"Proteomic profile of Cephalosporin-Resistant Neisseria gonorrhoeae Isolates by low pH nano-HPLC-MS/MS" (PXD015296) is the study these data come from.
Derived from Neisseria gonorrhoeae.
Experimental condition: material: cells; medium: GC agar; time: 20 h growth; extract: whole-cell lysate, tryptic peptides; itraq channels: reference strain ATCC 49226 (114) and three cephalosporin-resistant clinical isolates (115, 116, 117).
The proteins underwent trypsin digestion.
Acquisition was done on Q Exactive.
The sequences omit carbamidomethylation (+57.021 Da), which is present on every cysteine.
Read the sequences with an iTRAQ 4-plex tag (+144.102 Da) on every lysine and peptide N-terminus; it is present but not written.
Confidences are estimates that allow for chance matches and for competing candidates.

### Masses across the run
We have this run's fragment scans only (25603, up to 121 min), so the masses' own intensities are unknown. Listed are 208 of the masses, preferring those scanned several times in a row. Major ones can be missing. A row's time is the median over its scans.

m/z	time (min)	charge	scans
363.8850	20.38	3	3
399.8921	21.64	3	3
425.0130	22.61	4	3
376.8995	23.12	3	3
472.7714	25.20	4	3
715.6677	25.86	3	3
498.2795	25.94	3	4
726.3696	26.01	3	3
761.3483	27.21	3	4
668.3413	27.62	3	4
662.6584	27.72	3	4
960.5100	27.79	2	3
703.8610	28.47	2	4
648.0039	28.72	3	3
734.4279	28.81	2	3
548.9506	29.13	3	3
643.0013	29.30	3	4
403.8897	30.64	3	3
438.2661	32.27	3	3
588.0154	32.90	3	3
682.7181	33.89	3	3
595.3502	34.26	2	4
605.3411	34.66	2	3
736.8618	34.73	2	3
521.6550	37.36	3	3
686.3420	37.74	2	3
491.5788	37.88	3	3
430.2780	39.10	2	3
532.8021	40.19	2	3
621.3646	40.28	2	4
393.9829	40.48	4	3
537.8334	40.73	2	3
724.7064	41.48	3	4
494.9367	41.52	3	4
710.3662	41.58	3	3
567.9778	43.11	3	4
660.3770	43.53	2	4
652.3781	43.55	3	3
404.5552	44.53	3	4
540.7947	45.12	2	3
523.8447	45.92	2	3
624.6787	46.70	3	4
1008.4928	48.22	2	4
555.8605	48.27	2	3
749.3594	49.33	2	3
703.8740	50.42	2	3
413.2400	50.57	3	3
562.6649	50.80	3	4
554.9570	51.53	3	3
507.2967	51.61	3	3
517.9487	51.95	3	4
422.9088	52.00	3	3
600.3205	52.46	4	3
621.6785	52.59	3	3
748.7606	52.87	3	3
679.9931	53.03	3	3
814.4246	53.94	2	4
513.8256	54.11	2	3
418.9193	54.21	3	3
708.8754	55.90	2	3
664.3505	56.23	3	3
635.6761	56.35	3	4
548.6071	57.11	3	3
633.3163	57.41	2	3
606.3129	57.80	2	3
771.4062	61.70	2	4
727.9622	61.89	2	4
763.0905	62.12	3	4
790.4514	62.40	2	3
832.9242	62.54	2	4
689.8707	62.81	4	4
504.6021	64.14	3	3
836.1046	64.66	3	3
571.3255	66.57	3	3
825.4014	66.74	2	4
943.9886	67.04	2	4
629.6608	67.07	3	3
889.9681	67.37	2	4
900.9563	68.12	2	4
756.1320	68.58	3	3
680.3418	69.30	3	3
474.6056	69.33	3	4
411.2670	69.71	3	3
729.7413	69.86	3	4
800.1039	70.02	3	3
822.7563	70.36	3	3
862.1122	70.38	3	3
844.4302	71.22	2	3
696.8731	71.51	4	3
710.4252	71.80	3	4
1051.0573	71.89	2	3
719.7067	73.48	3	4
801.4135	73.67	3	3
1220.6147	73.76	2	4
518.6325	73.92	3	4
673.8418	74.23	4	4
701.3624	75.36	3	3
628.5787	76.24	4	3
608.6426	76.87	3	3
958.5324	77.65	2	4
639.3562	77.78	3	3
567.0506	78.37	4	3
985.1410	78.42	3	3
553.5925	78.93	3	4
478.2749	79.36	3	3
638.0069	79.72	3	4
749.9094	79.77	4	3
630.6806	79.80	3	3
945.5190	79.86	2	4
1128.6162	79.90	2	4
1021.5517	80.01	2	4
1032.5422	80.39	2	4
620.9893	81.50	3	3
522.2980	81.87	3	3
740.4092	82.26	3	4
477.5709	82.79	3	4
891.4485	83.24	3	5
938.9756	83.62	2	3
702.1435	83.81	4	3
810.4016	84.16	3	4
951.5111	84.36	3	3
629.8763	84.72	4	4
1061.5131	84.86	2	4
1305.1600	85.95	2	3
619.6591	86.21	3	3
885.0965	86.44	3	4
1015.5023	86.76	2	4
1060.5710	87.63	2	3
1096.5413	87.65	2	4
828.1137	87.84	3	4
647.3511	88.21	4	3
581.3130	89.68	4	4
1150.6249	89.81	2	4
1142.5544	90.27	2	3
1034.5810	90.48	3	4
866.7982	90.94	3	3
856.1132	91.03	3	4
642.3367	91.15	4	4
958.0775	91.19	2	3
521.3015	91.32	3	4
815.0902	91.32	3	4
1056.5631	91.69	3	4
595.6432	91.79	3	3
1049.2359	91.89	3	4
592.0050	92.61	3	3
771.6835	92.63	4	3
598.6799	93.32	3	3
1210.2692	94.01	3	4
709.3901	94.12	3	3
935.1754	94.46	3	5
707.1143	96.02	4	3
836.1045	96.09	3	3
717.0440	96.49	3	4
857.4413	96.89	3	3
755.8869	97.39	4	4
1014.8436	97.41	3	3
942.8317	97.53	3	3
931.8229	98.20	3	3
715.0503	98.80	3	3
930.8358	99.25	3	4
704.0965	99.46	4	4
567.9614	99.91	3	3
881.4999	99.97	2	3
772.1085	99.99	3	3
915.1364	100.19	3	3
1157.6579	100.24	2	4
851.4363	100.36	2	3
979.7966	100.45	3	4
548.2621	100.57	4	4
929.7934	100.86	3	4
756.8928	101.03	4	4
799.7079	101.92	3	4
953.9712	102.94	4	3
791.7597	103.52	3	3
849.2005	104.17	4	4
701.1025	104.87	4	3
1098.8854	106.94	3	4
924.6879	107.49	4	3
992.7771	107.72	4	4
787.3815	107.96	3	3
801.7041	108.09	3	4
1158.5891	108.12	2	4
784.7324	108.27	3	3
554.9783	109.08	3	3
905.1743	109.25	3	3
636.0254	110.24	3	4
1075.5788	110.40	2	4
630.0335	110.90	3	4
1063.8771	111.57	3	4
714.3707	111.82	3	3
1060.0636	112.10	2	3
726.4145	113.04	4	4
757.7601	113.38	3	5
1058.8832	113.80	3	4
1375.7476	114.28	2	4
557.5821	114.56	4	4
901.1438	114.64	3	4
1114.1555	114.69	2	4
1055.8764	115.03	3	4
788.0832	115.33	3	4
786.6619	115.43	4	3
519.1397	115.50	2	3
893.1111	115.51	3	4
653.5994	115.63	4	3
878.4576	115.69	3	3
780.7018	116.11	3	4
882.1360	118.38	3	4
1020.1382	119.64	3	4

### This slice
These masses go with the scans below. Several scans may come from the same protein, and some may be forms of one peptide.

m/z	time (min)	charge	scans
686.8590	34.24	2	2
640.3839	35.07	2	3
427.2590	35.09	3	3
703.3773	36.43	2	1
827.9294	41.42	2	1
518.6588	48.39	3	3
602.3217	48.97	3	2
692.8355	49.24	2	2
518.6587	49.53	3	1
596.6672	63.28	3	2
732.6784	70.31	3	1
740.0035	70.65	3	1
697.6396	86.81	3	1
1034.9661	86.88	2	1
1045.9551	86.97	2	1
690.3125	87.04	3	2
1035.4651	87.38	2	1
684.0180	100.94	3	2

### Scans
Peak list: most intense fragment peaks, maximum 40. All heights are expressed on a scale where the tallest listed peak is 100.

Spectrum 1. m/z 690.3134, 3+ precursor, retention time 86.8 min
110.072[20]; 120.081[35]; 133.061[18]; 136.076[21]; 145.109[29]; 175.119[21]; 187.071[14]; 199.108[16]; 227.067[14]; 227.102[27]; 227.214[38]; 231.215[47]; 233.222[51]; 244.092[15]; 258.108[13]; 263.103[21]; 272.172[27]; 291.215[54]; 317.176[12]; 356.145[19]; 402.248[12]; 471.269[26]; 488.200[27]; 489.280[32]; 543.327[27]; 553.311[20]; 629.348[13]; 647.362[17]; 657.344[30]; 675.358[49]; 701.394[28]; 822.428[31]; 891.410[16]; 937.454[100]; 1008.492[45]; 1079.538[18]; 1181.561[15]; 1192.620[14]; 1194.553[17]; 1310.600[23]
Likeliest peptide: TVGSWFDAADAAASSPEEN
Assignment confidence: near certain
From: Probable GTP-binding protein EngB (engB, O05132)
Explained peaks:
mz,ion
133.061,y1
488.200,y4
402.248,b3
489.280,b4
675.358,b5
822.428,b6
937.454,b7
1008.492,b8
1079.538,b9
1194.553,b10
244.092,y2-18
471.269,b4-18
657.344,b5-18
647.362,a5
187.071,internal DA
199.108,internal PE-28
227.102,internal PE
258.108,internal DAA
263.103,internal FD
356.145,internal PEE
120.081,imm. F
145.109,intact tag

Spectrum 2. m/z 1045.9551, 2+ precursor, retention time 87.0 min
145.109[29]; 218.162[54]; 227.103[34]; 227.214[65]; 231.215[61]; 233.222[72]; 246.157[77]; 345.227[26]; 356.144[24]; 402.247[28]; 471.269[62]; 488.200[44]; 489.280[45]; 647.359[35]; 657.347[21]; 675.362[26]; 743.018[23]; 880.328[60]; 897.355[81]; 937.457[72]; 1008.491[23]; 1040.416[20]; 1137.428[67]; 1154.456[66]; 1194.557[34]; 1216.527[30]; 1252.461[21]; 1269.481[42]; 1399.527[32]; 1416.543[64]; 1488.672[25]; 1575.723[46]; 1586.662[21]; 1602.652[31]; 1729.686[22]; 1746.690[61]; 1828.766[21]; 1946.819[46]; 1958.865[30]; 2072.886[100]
Relative to scan 1, the neutral mass is about 21.98 Da heavier. Shared peaks include that scan's b3, b4, b5, b7, b8 and b10.
Likeliest peptide: TVGSWFDAADAAASSPEEN and a sodium ion in place of a proton (+21.982 Da), position not fixed by the fragments
Assignment confidence: very likely
From: Probable GTP-binding protein EngB (engB, O05132)
Explained peaks:
mz,ion
897.355,y9
1154.456,y12
1269.481,y13
1416.543,y14
1602.652,y15
1746.690,y17
246.157,b1
345.227,b2
402.247,b3
489.280,b4
675.362,b5
937.457,b7
1008.491,b8
1194.557,b10
1958.865,b18
880.328,y9-17
1137.428,y12-17
1252.461,y13-17
1399.527,y14-17
1729.686,y17-17
471.269,b4-18
657.347,b5-18
218.162,a1
145.109,intact tag

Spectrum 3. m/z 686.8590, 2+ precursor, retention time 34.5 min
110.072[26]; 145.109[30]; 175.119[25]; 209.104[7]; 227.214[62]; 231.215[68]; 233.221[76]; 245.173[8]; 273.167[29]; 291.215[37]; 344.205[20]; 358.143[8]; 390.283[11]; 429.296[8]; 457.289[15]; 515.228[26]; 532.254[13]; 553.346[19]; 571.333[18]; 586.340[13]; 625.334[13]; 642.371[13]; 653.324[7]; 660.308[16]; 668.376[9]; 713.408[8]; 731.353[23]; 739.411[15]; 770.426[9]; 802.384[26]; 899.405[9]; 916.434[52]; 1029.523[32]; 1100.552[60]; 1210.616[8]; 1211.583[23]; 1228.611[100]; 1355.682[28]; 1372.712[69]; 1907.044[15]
Likeliest peptide: QALNAAGAPMER
Assignment confidence: near certain
From: Phosphate acyltransferase (plsX, Q5F4X3)
Explained peaks:
mz,ion
175.119,y1
532.254,y4
660.308,y6
731.353,y7
802.384,y8
916.434,y9
1029.523,y10
1100.552,y11
273.167,b1
344.205,b2
457.289,b3
571.333,b4
642.371,b5
713.408,b6
770.426,b7
515.228,y4-17
899.405,y9-17
625.334,b5-17
245.173,a1
429.296,a3
1372.712,parent
358.143,internal PME
145.109,intact tag

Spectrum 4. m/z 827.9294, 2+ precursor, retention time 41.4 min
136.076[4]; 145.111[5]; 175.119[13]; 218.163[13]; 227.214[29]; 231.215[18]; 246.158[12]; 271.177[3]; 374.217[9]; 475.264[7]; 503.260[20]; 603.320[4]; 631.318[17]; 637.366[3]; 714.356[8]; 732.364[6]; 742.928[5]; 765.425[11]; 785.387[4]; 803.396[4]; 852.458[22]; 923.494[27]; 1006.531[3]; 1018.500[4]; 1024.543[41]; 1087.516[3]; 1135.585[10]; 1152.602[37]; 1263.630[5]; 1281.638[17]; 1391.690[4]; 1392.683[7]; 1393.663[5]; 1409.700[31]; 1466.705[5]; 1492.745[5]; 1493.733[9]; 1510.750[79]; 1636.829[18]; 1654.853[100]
Likeliest peptide: TQEQTASGASYVLR
Assignment confidence: near certain
From: GNAT family N-acetyltransferase (E8M63_02420, A0AAQ1DZK4)
Explained peaks:
mz,ion
175.119,y1
637.366,y5
765.425,y7
852.458,y8
923.494,y9
1024.543,y10
1152.602,y11
1281.638,y12
1409.700,y13
246.158,b1
374.217,b2
503.260,b3
631.318,b4
732.364,b5
803.396,b6
1018.500,b9
271.177,y2-17
1006.531,y10-18
1135.585,y11-17
1263.630,y12-18
1391.690,y13-18
1392.683,y13-17
714.356,b5-18
785.387,b6-18
1087.516,b10-18
218.163,a1
475.264,a3
603.320,a4
1654.853,parent
136.076,imm. Y
145.111,intact tag

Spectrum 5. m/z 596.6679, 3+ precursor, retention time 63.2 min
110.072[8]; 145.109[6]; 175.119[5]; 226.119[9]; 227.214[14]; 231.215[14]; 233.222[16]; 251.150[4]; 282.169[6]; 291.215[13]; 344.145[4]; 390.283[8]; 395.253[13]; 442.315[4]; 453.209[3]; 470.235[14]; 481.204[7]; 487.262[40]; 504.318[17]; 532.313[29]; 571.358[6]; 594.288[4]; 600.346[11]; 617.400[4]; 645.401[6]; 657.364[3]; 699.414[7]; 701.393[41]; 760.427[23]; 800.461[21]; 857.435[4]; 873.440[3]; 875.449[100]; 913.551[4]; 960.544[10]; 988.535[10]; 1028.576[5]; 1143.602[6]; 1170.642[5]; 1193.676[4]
Likeliest peptide: HIHIDDIVTLPQSR
Assignment confidence: near certain
From: GNAT family N-acetyltransferase (E8M63_02420, A0AAQ1DZK4)
Explained peaks:
mz,ion
175.119,y1
487.262,y4
600.346,y5
701.393,y6
800.461,y7
913.551,y8
1028.576,y9
1143.602,y10
282.169,b1
395.253,b2
532.313,b3
645.401,b4
760.427,b5
875.449,b6
988.535,b7
470.235,y4-17
857.435,b6-18
1170.642,b9-18
504.318,a3
617.400,a4
960.544,a7
226.119,internal PQ
251.150,internal IH
344.145,internal IDD
481.204,internal HIDD
110.072,imm. H
145.109,intact tag

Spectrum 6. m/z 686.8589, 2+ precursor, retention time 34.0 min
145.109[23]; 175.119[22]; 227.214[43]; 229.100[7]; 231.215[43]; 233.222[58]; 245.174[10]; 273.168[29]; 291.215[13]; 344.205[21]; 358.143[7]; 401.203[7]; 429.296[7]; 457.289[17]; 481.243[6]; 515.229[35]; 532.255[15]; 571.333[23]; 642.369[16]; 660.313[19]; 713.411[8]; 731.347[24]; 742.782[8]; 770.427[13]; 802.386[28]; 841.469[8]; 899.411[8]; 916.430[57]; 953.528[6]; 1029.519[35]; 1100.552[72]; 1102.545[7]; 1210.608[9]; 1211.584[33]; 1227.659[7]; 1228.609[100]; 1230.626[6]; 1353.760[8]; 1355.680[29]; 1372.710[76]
Same precursor as scan 3. Shared peaks include that scan's y1, y4, y6, y7, y8, y9, y10 and y11.
Likeliest peptide: QALNAAGAPMER
Assignment confidence: near certain
From: Phosphate acyltransferase (plsX, Q5F4X3)
Explained peaks:
mz,ion
175.119,y1
532.255,y4
660.313,y6
731.347,y7
802.386,y8
916.430,y9
1029.519,y10
1100.552,y11
273.168,b1
344.205,b2
457.289,b3
571.333,b4
642.369,b5
713.411,b6
770.427,b7
841.469,b8
515.229,y4-17
899.411,y9-17
245.174,a1
429.296,a3
1372.710,parent
229.100,internal PM
358.143,internal PME
145.109,intact tag

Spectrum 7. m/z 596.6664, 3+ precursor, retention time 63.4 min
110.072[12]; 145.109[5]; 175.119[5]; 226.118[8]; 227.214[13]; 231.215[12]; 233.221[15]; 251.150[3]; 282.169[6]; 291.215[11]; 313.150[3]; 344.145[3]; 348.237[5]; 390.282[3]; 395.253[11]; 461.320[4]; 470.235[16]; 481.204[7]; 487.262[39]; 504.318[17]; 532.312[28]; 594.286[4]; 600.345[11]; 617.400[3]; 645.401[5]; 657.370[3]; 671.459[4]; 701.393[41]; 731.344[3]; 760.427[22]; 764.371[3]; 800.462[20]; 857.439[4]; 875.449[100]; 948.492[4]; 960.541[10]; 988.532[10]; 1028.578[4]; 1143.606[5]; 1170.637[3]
Same precursor as scan 5 and at about the same time. The peaks in common include scan 5's b7, y1, y4, y5, y6, y7, y9 and y10.
Likeliest peptide: HIHIDDIVTLPQSR
Assignment confidence: near certain
From: GNAT family N-acetyltransferase (E8M63_02420, A0AAQ1DZK4)
Explained peaks:
mz,ion
175.119,y1
487.262,y4
600.345,y5
701.393,y6
800.462,y7
1028.578,y9
1143.606,y10
282.169,b1
395.253,b2
532.312,b3
645.401,b4
760.427,b5
875.449,b6
988.532,b7
470.235,y4-17
857.439,b6-18
1170.637,b9-18
504.318,a3
617.400,a4
960.541,a7
226.118,internal PQ
251.150,internal IH
313.150,internal PQS
344.145,internal IDD
481.204,internal HIDD
110.072,imm. H
145.109,intact tag

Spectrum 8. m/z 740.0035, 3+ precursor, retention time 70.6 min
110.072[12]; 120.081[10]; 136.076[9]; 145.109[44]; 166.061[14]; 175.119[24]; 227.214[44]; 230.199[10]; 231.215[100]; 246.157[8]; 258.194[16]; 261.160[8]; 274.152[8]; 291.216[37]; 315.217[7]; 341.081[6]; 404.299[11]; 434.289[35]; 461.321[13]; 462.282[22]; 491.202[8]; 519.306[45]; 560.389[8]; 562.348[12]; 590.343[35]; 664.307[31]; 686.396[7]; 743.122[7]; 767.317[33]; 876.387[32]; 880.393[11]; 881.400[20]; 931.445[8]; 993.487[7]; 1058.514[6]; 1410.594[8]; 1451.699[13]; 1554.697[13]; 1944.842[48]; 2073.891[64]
Likeliest peptide: unknown

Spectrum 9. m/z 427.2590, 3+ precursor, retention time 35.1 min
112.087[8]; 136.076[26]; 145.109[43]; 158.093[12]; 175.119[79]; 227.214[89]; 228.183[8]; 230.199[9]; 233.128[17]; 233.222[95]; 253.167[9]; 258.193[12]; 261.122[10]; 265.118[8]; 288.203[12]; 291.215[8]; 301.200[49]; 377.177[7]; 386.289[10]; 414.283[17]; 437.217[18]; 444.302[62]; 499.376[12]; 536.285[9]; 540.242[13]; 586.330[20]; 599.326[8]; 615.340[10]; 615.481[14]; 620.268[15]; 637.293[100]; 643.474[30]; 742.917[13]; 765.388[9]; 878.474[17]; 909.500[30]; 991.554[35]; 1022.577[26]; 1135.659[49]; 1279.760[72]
Likeliest peptide: LLKPYSDR
Assignment confidence: near certain
From: Probable GTP-binding protein EngB (engB, O05132)
Explained peaks:
mz,ion
175.119,y1
377.177,y3
540.242,y4
637.293,y5
1022.577,y7
258.193,b1
643.474,b3
158.093,y1-17
620.268,y5-17
230.199,a1
615.481,a3
1279.760,parent
112.087,imm. R-17
136.076,imm. Y
145.109,intact tag

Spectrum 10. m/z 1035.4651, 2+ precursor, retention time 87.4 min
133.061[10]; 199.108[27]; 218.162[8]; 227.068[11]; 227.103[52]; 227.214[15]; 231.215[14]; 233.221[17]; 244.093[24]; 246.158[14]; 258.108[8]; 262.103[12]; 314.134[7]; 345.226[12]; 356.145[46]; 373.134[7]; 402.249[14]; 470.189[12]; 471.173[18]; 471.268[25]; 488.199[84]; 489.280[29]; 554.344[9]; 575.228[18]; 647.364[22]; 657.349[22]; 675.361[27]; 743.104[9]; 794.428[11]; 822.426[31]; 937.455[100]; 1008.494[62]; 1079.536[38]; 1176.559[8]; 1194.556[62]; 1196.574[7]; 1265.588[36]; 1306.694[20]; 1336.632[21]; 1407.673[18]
Likeliest peptide: TVGSWFDAADAAASSPEEN at M+1
Assignment confidence: near certain
From: Probable GTP-binding protein EngB (engB, O05132)
Explained peaks:
mz,ion
133.061,y1
262.103,y2
488.199,y4
575.228,y5
246.158,b1
345.226,b2
402.249,b3
489.280,b4
675.361,b5
822.426,b6
937.455,b7
1008.494,b8
1079.536,b9
1194.556,b10
1265.588,b11
1336.632,b12
1407.673,b13
244.093,y2-18
373.134,y3-18
470.189,y4-18
471.173,y4-17
471.268,b4-18
657.349,b5-18
218.162,a1
647.364,a5
794.428,a6
199.108,internal PE-28
227.103,internal PE
258.108,internal DAA
314.134,internal SPE
356.145,internal PEE

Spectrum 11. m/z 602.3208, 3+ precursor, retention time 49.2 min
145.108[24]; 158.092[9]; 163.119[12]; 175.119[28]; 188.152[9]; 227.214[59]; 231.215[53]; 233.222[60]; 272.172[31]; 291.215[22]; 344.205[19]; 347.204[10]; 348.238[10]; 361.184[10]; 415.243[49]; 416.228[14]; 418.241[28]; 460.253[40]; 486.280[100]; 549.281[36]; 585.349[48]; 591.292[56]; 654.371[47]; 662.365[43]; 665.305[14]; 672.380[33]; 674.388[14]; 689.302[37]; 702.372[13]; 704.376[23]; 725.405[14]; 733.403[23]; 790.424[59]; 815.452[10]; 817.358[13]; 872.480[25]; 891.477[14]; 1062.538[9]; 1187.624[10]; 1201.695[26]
Likeliest peptide: AQAAVSAGNTGALMATAR
Assignment confidence: near certain
From: Phosphate acyltransferase (plsX, Q5F4X3)
Explained peaks:
mz,ion
175.119,y1
347.204,y3
418.241,y4
549.281,y5
662.365,y6
733.403,y7
790.424,y8
891.477,y9
1062.538,y11
344.205,b2
415.243,b3
486.280,b4
585.349,b5
672.380,b6
158.092,y1-17
654.371,b6-18
725.405,b7-18
188.152,a1
145.108,intact tag

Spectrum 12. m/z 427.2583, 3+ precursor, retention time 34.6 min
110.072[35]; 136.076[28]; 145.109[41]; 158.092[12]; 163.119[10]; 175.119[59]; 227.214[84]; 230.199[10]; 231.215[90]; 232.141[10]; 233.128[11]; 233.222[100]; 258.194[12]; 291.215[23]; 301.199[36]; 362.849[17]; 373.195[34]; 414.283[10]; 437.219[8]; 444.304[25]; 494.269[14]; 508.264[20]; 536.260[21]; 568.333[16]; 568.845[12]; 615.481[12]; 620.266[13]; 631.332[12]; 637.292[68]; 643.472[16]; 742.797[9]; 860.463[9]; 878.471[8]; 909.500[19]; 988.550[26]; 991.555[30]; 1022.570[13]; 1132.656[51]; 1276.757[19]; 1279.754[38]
The same precursor as scan 9. Shared peaks include scan 9's b1, b3, y1, y5 and y7.
Likeliest peptide: LLKPYSDR
Assignment confidence: near certain
From: Probable GTP-binding protein EngB (engB, O05132)
Explained peaks:
mz,ion
175.119,y1
637.292,y5
909.500,y6
1022.570,y7
258.194,b1
643.472,b3
158.092,y1-17
620.266,y5-17
230.199,a1
615.481,a3
1279.754,parent
136.076,imm. Y
145.109,intact tag

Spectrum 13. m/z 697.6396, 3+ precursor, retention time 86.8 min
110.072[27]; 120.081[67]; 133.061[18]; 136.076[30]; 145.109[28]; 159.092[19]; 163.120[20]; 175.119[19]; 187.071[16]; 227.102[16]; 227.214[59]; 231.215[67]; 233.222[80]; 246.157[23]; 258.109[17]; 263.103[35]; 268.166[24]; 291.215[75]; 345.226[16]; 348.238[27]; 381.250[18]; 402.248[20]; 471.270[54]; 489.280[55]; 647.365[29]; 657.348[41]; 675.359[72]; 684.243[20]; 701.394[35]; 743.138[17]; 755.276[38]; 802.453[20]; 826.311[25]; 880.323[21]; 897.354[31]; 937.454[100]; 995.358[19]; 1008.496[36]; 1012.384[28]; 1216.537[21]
The same neutral mass as scan 2, at another charge and at about the same time. Recurring here: scan 2's b1, b2, b3, b4, b5, b7, b8 and y9.
Likeliest peptide: TVGSWFDAADAAASSPEEN with a sodium ion in place of a proton (+21.982 Da) (unlocalised)
Assignment confidence: very likely
From: Probable GTP-binding protein EngB (engB, O05132)
Explained peaks:
mz,ion
133.061,y1
684.243,y6
755.276,y7
897.354,y9
1012.384,y10
246.157,b1
345.226,b2
402.248,b3
489.280,b4
675.359,b5
937.454,b7
1008.496,b8
880.323,y9-17
995.358,y10-17
471.270,b4-18
657.348,b5-18
647.365,a5
187.071,internal DA
258.109,internal DAA
263.103,internal FD
120.081,imm. F
159.092,imm. W
145.109,intact tag

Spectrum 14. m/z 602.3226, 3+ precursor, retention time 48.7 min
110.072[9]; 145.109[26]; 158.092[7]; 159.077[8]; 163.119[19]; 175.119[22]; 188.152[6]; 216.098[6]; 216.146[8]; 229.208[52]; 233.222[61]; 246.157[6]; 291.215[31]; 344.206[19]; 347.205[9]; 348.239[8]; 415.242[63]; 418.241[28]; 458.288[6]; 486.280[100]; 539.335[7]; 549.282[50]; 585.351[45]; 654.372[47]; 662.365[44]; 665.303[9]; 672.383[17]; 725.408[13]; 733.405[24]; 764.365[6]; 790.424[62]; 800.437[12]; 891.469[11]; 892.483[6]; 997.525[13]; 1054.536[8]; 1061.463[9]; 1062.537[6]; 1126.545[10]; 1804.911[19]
The same precursor as scan 11. Recurring here: that scan's y3, y4, y5, y6, y7, y8, y9 and y11.
Likeliest peptide: AQAAVSAGNTGALMATAR
Assignment confidence: near certain
From: Phosphate acyltransferase (plsX, Q5F4X3)
Explained peaks:
mz,ion
175.119,y1
246.157,y2
347.205,y3
418.241,y4
549.282,y5
662.365,y6
733.405,y7
790.424,y8
891.469,y9
1062.537,y11
216.146,b1
344.206,b2
415.242,b3
486.280,b4
585.351,b5
672.383,b6
800.437,b8
158.092,y1-17
654.372,b6-18
725.408,b7-18
997.525,b10-18
1054.536,b11-18
188.152,a1
458.288,a4
159.077,internal SA
216.098,internal NT
145.109,intact tag

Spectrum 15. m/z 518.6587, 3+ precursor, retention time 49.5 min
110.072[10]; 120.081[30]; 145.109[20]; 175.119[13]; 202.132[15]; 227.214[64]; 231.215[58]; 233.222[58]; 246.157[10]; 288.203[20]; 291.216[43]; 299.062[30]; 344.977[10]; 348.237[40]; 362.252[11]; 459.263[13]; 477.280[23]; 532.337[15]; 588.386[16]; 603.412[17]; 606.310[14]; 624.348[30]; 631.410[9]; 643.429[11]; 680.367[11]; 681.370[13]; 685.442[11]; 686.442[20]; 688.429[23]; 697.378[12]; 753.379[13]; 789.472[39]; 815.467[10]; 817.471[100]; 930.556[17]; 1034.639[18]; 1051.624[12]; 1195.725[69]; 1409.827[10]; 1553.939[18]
Likeliest peptide: TIPGIERPAIAK
Assignment confidence: very likely
From: Phosphate acyltransferase (plsX, Q5F4X3)
Explained peaks:
mz,ion
291.216,y1
362.252,y2
643.429,y5
1195.725,y10
246.157,b1
145.109,intact tag
Apparently also in the isolation window: DKVGEIFEGK/3 at m/z 518.64, with y2 348.237, y3 477.280, b2 532.337, y4 624.348, b4 688.429, b5 817.471, b6 930.556

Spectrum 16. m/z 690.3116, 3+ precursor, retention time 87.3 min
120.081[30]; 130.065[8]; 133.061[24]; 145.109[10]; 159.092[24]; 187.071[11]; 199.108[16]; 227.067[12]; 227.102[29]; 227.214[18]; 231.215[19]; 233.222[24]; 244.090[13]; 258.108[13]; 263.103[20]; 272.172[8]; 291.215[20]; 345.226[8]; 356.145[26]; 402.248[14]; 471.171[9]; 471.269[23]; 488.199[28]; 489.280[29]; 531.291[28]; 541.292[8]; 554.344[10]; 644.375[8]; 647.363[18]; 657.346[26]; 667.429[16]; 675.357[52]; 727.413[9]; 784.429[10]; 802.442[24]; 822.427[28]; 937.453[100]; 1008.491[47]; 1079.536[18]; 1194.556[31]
The same precursor as scan 1. The peaks in common include scan 1's b5, b6, b7, b8, b9, b10, y1 and y4.
Likeliest peptide: TVGSWFDAADAAASSPEEN
Assignment confidence: near certain
From: Probable GTP-binding protein EngB (engB, O05132)
Explained peaks:
mz,ion
133.061,y1
488.199,y4
345.226,b2
402.248,b3
489.280,b4
675.357,b5
822.427,b6
937.453,b7
1008.491,b8
1079.536,b9
1194.556,b10
244.090,y2-18
471.171,y4-17
471.269,b4-18
657.346,b5-18
647.363,a5
187.071,internal DA
199.108,internal PE-28
227.102,internal PE
258.108,internal DAA
263.103,internal FD
356.145,internal PEE
120.081,imm. F
159.092,imm. W
145.109,intact tag

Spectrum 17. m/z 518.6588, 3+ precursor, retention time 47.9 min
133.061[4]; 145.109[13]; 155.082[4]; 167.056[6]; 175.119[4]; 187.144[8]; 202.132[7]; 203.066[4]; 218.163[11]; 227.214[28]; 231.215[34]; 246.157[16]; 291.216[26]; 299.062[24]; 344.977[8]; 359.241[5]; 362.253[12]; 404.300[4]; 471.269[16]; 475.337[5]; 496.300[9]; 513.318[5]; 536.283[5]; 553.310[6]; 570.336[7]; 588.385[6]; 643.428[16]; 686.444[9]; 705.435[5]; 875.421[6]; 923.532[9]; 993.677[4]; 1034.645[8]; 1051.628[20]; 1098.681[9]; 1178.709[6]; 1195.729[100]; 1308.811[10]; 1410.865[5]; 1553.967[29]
Same precursor as scan 15, but 2 min earlier. The peaks in common include that scan's b1, y1, y2, y5 and y10.
Likeliest peptide: TIPGIERPAIAK
Assignment confidence: near certain
From: Phosphate acyltransferase (plsX, Q5F4X3)
Explained peaks:
mz,ion
291.216,y1
362.253,y2
475.337,y3
643.428,y5
1098.681,y9
1195.729,y10
1308.811,y11
246.157,b1
359.241,b2
513.318,b4
1178.709,y10-17
218.163,a1
1553.967,parent
155.082,internal PG
553.310,internal PGIER
145.109,intact tag

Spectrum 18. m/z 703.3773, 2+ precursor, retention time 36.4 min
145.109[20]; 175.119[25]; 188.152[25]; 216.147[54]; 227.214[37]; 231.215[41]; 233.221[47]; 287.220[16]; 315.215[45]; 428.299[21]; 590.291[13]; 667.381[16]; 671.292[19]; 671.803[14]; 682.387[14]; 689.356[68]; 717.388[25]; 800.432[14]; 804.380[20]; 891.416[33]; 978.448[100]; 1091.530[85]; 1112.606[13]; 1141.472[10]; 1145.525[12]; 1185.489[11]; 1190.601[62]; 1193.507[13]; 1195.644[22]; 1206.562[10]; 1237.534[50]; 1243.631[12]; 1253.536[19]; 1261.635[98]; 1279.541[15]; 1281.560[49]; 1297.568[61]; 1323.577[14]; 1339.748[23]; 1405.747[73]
Likeliest peptide: AVLSSDVAASGER
Assignment confidence: near certain
From: Lipoprotein (ESCNG_250005, A0A1D3H6Z8)
Explained peaks:
mz,ion
175.119,y1
590.291,y6
689.356,y7
804.380,y8
891.416,y9
978.448,y10
1091.530,y11
1190.601,y12
216.147,b1
315.215,b2
428.299,b3
717.388,b6
188.152,a1
287.220,a2
1405.747,parent
145.109,intact tag

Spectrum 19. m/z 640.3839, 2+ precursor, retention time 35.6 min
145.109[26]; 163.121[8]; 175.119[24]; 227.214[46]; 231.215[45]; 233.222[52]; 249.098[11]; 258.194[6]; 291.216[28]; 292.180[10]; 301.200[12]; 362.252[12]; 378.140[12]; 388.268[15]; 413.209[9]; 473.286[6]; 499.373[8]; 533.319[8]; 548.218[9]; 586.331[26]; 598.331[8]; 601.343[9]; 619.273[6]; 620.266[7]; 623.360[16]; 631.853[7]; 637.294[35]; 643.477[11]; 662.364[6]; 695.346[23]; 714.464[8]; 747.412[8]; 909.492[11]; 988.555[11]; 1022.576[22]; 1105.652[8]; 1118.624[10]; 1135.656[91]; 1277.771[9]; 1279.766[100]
Same neutral mass as scan 12, at another charge. Shared peaks include scan 12's b1, b3, y1, y5, y6 and y7.
Likeliest peptide: LLKPYSDR
Assignment confidence: near certain
From: Probable GTP-binding protein EngB (engB, O05132)
Explained peaks:
mz,ion
175.119,y1
637.294,y5
909.492,y6
1022.576,y7
258.194,b1
643.477,b3
1105.652,b7
620.266,y5-17
362.252,b4-17^2
1279.766,parent
145.109,intact tag
Apparently also in the isolation window: FLQEQQAK/2 at m/z 640.37, with y1 291.216, b3 533.319, b4 662.364, y5 747.412, y7 988.555

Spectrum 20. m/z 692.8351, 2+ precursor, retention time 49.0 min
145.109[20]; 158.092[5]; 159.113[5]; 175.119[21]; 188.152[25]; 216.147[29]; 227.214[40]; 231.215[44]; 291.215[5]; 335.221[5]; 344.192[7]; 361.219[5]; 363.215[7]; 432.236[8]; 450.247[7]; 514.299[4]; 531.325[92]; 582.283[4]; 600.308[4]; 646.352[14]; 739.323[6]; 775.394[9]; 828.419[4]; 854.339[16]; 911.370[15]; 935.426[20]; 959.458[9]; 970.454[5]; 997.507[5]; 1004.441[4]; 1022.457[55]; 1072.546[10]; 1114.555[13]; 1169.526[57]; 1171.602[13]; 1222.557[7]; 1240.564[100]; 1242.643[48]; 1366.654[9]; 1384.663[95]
Likeliest peptide: AFSCEN(+0.98)GLSVR
Assignment confidence: near certain
From: Lipoprotein (ESCNG_250005, A0A1D3H6Z8)
Explained peaks:
mz,ion
175.119,y1
361.219,y3
531.325,y5
646.352,y6
775.394,y7
935.426,y8
1022.457,y9
1169.526,y10
216.147,b1
363.215,b2
450.247,b3
739.323,b5
854.339,b6
911.370,b7
158.092,y1-17
344.192,y3-17
514.299,y5-17
1004.441,y9-18
432.236,b3-18
188.152,a1
335.221,a2
1384.663,parent
145.109,intact tag

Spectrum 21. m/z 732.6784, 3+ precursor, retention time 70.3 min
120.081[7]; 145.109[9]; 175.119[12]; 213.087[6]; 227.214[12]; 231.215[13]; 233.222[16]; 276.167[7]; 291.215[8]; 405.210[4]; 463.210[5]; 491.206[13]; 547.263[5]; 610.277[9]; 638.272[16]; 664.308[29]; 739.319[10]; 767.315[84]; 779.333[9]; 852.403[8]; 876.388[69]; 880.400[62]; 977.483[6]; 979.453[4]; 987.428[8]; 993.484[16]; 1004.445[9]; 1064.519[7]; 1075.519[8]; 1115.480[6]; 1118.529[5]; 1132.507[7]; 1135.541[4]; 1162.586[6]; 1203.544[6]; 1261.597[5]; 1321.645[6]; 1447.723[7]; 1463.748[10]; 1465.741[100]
Likeliest peptide: EGCFELLAQQPDMQTER
Assignment confidence: near certain
From: Riboflavin biosynthesis protein (ribF, A0AB74EFA6)
Explained peaks:
mz,ion
175.119,y1
405.210,y3
664.308,y5
779.333,y6
876.388,y7
1004.445,y8
1132.507,y9
1203.544,y10
491.206,b3
638.272,b4
767.315,b5
880.400,b6
993.484,b7
1064.519,b8
987.428,y8-17
1115.480,y9-17
463.210,a3
610.277,a4
739.319,a5
852.403,a6
213.087,internal PD
120.081,imm. F
145.109,intact tag

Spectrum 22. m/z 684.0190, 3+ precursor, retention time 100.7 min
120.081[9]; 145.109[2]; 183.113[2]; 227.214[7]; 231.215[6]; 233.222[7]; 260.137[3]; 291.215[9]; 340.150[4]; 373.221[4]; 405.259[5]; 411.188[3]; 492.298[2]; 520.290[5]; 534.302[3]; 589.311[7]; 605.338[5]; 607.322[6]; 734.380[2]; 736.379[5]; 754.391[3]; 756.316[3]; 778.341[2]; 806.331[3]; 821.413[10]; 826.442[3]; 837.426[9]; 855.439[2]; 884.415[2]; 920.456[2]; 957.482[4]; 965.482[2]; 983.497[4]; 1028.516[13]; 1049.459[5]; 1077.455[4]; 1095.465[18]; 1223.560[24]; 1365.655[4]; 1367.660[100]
Likeliest peptide: DIFSFTQFVSEAENK
Assignment confidence: near certain
From: Uncharacterized protein (E8M63_11190, A0A1D3IHS3)
Explained peaks:
mz,ion
291.215,y1
405.259,y2
534.302,y3
605.338,y4
734.380,y5
821.413,y6
260.137,b1
373.221,b2
520.290,b3
607.322,b4
754.391,b5
855.439,b6
983.497,b7
589.311,b4-18
736.379,b5-18
837.426,b6-18
965.482,b7-18
492.298,a3
120.081,imm. F
145.109,intact tag

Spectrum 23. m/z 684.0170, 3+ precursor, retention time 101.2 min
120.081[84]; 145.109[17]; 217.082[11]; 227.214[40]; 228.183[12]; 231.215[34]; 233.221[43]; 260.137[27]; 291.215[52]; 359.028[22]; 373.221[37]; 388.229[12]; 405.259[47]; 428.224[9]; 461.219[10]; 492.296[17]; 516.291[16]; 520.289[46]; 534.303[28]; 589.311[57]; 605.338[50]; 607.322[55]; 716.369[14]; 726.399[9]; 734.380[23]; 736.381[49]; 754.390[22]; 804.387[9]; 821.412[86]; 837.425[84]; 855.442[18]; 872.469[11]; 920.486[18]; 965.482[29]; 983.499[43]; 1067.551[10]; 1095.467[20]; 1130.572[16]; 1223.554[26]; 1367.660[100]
The same precursor as scan 22. Recurring here: that scan's b6, b7, y1, y2, y3, y4, y5 and y6.
Likeliest peptide: DIFSFTQFVSEAENK
Assignment confidence: near certain
From: Uncharacterized protein (E8M63_11190, A0A1D3IHS3)
Explained peaks:
mz,ion
291.215,y1
405.259,y2
534.303,y3
605.338,y4
734.380,y5
821.412,y6
920.486,y7
1067.551,y8
260.137,b1
373.221,b2
520.289,b3
607.322,b4
754.390,b5
855.442,b6
983.499,b7
1130.572,b8
388.229,y2-17
516.291,y3-18
716.369,y5-18
804.387,y6-17
589.311,b4-18
736.381,b5-18
837.425,b6-18
965.482,b7-18
492.296,a3
726.399,a5
217.082,internal SE
120.081,imm. F
145.109,intact tag

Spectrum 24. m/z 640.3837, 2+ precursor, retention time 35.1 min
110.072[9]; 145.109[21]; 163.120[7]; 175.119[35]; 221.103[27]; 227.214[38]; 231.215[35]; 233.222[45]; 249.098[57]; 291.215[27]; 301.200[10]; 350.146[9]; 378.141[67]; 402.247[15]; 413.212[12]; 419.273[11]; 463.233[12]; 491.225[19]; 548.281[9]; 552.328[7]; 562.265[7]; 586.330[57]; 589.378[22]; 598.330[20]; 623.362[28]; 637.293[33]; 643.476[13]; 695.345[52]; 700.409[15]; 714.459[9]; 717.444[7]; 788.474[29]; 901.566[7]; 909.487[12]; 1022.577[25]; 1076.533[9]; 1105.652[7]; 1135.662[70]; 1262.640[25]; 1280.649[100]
Same neutral mass as scan 12, at another charge and at about the same time. Shared peaks include scan 12's b3, y1, y5, y6 and y7.
Likeliest peptide: LLKPYSDR
Assignment confidence: very likely
From: Probable GTP-binding protein EngB (engB, O05132)
Explained peaks:
mz,ion
175.119,y1
637.293,y5
909.487,y6
1022.577,y7
643.476,b3
1105.652,b7
145.109,intact tag

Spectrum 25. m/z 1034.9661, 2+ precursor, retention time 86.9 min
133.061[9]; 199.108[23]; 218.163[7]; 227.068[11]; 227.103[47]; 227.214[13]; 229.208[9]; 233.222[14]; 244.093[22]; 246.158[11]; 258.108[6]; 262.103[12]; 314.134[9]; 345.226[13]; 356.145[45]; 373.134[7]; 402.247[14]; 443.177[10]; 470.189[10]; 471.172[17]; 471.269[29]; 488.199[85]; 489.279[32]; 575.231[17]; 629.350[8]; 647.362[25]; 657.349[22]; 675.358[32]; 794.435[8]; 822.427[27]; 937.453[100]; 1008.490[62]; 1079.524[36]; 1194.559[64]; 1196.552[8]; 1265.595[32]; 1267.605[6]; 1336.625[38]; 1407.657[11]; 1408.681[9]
Same neutral mass as scan 1, in a different charge state and at about the same time. Shared peaks include that scan's b5, b6, b7, b8, b9, b10, y1 and y4.
Likeliest peptide: TVGSWFDAADAAASSPEEN
Assignment confidence: near certain
From: Probable GTP-binding protein EngB (engB, O05132)
Explained peaks:
mz,ion
133.061,y1
262.103,y2
488.199,y4
575.231,y5
246.158,b1
345.226,b2
402.247,b3
489.279,b4
675.358,b5
822.427,b6
937.453,b7
1008.490,b8
1079.524,b9
1194.559,b10
1265.595,b11
1336.625,b12
1407.657,b13
244.093,y2-18
373.134,y3-18
470.189,y4-18
471.172,y4-17
471.269,b4-18
657.349,b5-18
218.163,a1
647.362,a5
794.435,a6
199.108,internal PE-28
227.103,internal PE
258.108,internal DAA
314.134,internal SPE
356.145,internal PEE
443.177,internal SPEE

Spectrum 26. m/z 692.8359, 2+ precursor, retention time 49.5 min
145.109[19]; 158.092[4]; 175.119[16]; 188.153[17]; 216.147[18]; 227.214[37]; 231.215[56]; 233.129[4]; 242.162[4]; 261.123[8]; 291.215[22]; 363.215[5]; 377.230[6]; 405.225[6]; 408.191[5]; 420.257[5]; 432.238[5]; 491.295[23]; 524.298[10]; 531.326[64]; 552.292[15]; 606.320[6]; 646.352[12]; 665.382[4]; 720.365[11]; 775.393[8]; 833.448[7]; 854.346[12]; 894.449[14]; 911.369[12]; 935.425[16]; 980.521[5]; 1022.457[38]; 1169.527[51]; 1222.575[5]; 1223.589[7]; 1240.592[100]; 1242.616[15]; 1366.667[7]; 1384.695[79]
Same precursor as scan 20. Recurring here: scan 20's b7, y1, y5, y6, y7, y8, y9 and y10.
Likeliest peptide: AFSCEN(+0.98)GLSVR
Assignment confidence: near certain
From: Lipoprotein (ESCNG_250005, A0A1D3H6Z8)
Explained peaks:
mz,ion
175.119,y1
531.326,y5
646.352,y6
775.393,y7
935.425,y8
1022.457,y9
1169.527,y10
216.147,b1
363.215,b2
854.346,b6
911.369,b7
158.092,y1-17
432.238,b3-18
188.153,a1
145.109,intact tag

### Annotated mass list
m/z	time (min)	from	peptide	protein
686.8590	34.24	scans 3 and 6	QALNAAGAPMER	plsX
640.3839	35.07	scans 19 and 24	LLKPYSDR	engB
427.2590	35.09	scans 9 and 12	LLKPYSDR	engB
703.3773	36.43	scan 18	AVLSSDVAASGER	Lipoprotein (A0A1D3H6Z8)
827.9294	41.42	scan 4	TQEQTASGASYVLR	GNAT family N-acetyltransferase (A0AAQ1DZK4)
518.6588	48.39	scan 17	TIPGIERPAIAK	plsX
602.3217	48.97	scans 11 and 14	AQAAVSAGNTGALMATAR	plsX
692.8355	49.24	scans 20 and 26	AFSCEN(+0.98)GLSVR	Lipoprotein (A0A1D3H6Z8)
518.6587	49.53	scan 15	TIPGIERPAIAK	plsX
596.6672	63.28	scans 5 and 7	HIHIDDIVTLPQSR	GNAT family N-acetyltransferase (A0AAQ1DZK4)
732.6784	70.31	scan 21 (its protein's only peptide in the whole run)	EGCFELLAQQPDMQTER	ribF (rests on one peptide)
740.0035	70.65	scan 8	unassigned	-
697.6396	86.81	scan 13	TVGSWFDAADAAASSPEEN and a sodium ion in place of a proton (+21.982 Da), position not fixed by the fragments	engB
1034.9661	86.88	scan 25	TVGSWFDAADAAASSPEEN	engB
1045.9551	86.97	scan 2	TVGSWFDAADAAASSPEEN with a sodium ion in place of a proton (+21.982 Da) (unlocalised)	engB
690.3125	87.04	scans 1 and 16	TVGSWFDAADAAASSPEEN	engB
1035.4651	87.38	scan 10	TVGSWFDAADAAASSPEEN at M+1	engB
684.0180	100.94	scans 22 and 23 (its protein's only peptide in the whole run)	DIFSFTQFVSEAENK	Uncharacterized protein (A0A1D3IHS3) (rests on one peptide)

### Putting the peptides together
- Scans 1, 2, 9, 10, 12, 13, 16, 19, 24 and 25: 2 peptides of Probable GTP-binding protein EngB (engB, O05132). These scans cover residues 162-169 and 191-209 of its 209 residues.
- Scans 3, 6, 11, 14, 15 and 17: 3 peptides of Phosphate acyltransferase (plsX, Q5F4X3). These scans cover residues 45-56, 96-113 and 118-129 of its 348 residues.
- Scans 4, 5 and 7: 2 peptides of GNAT family N-acetyltransferase (E8M63_02420, A0AAQ1DZK4). These scans cover residues 126-139 and 209-222 of its 280 residues.
- Scans 18, 20 and 26: 2 peptides of Lipoprotein (ESCNG_250005, A0A1D3H6Z8). These scans cover residues 46-56 and 74-86 of its 126 residues.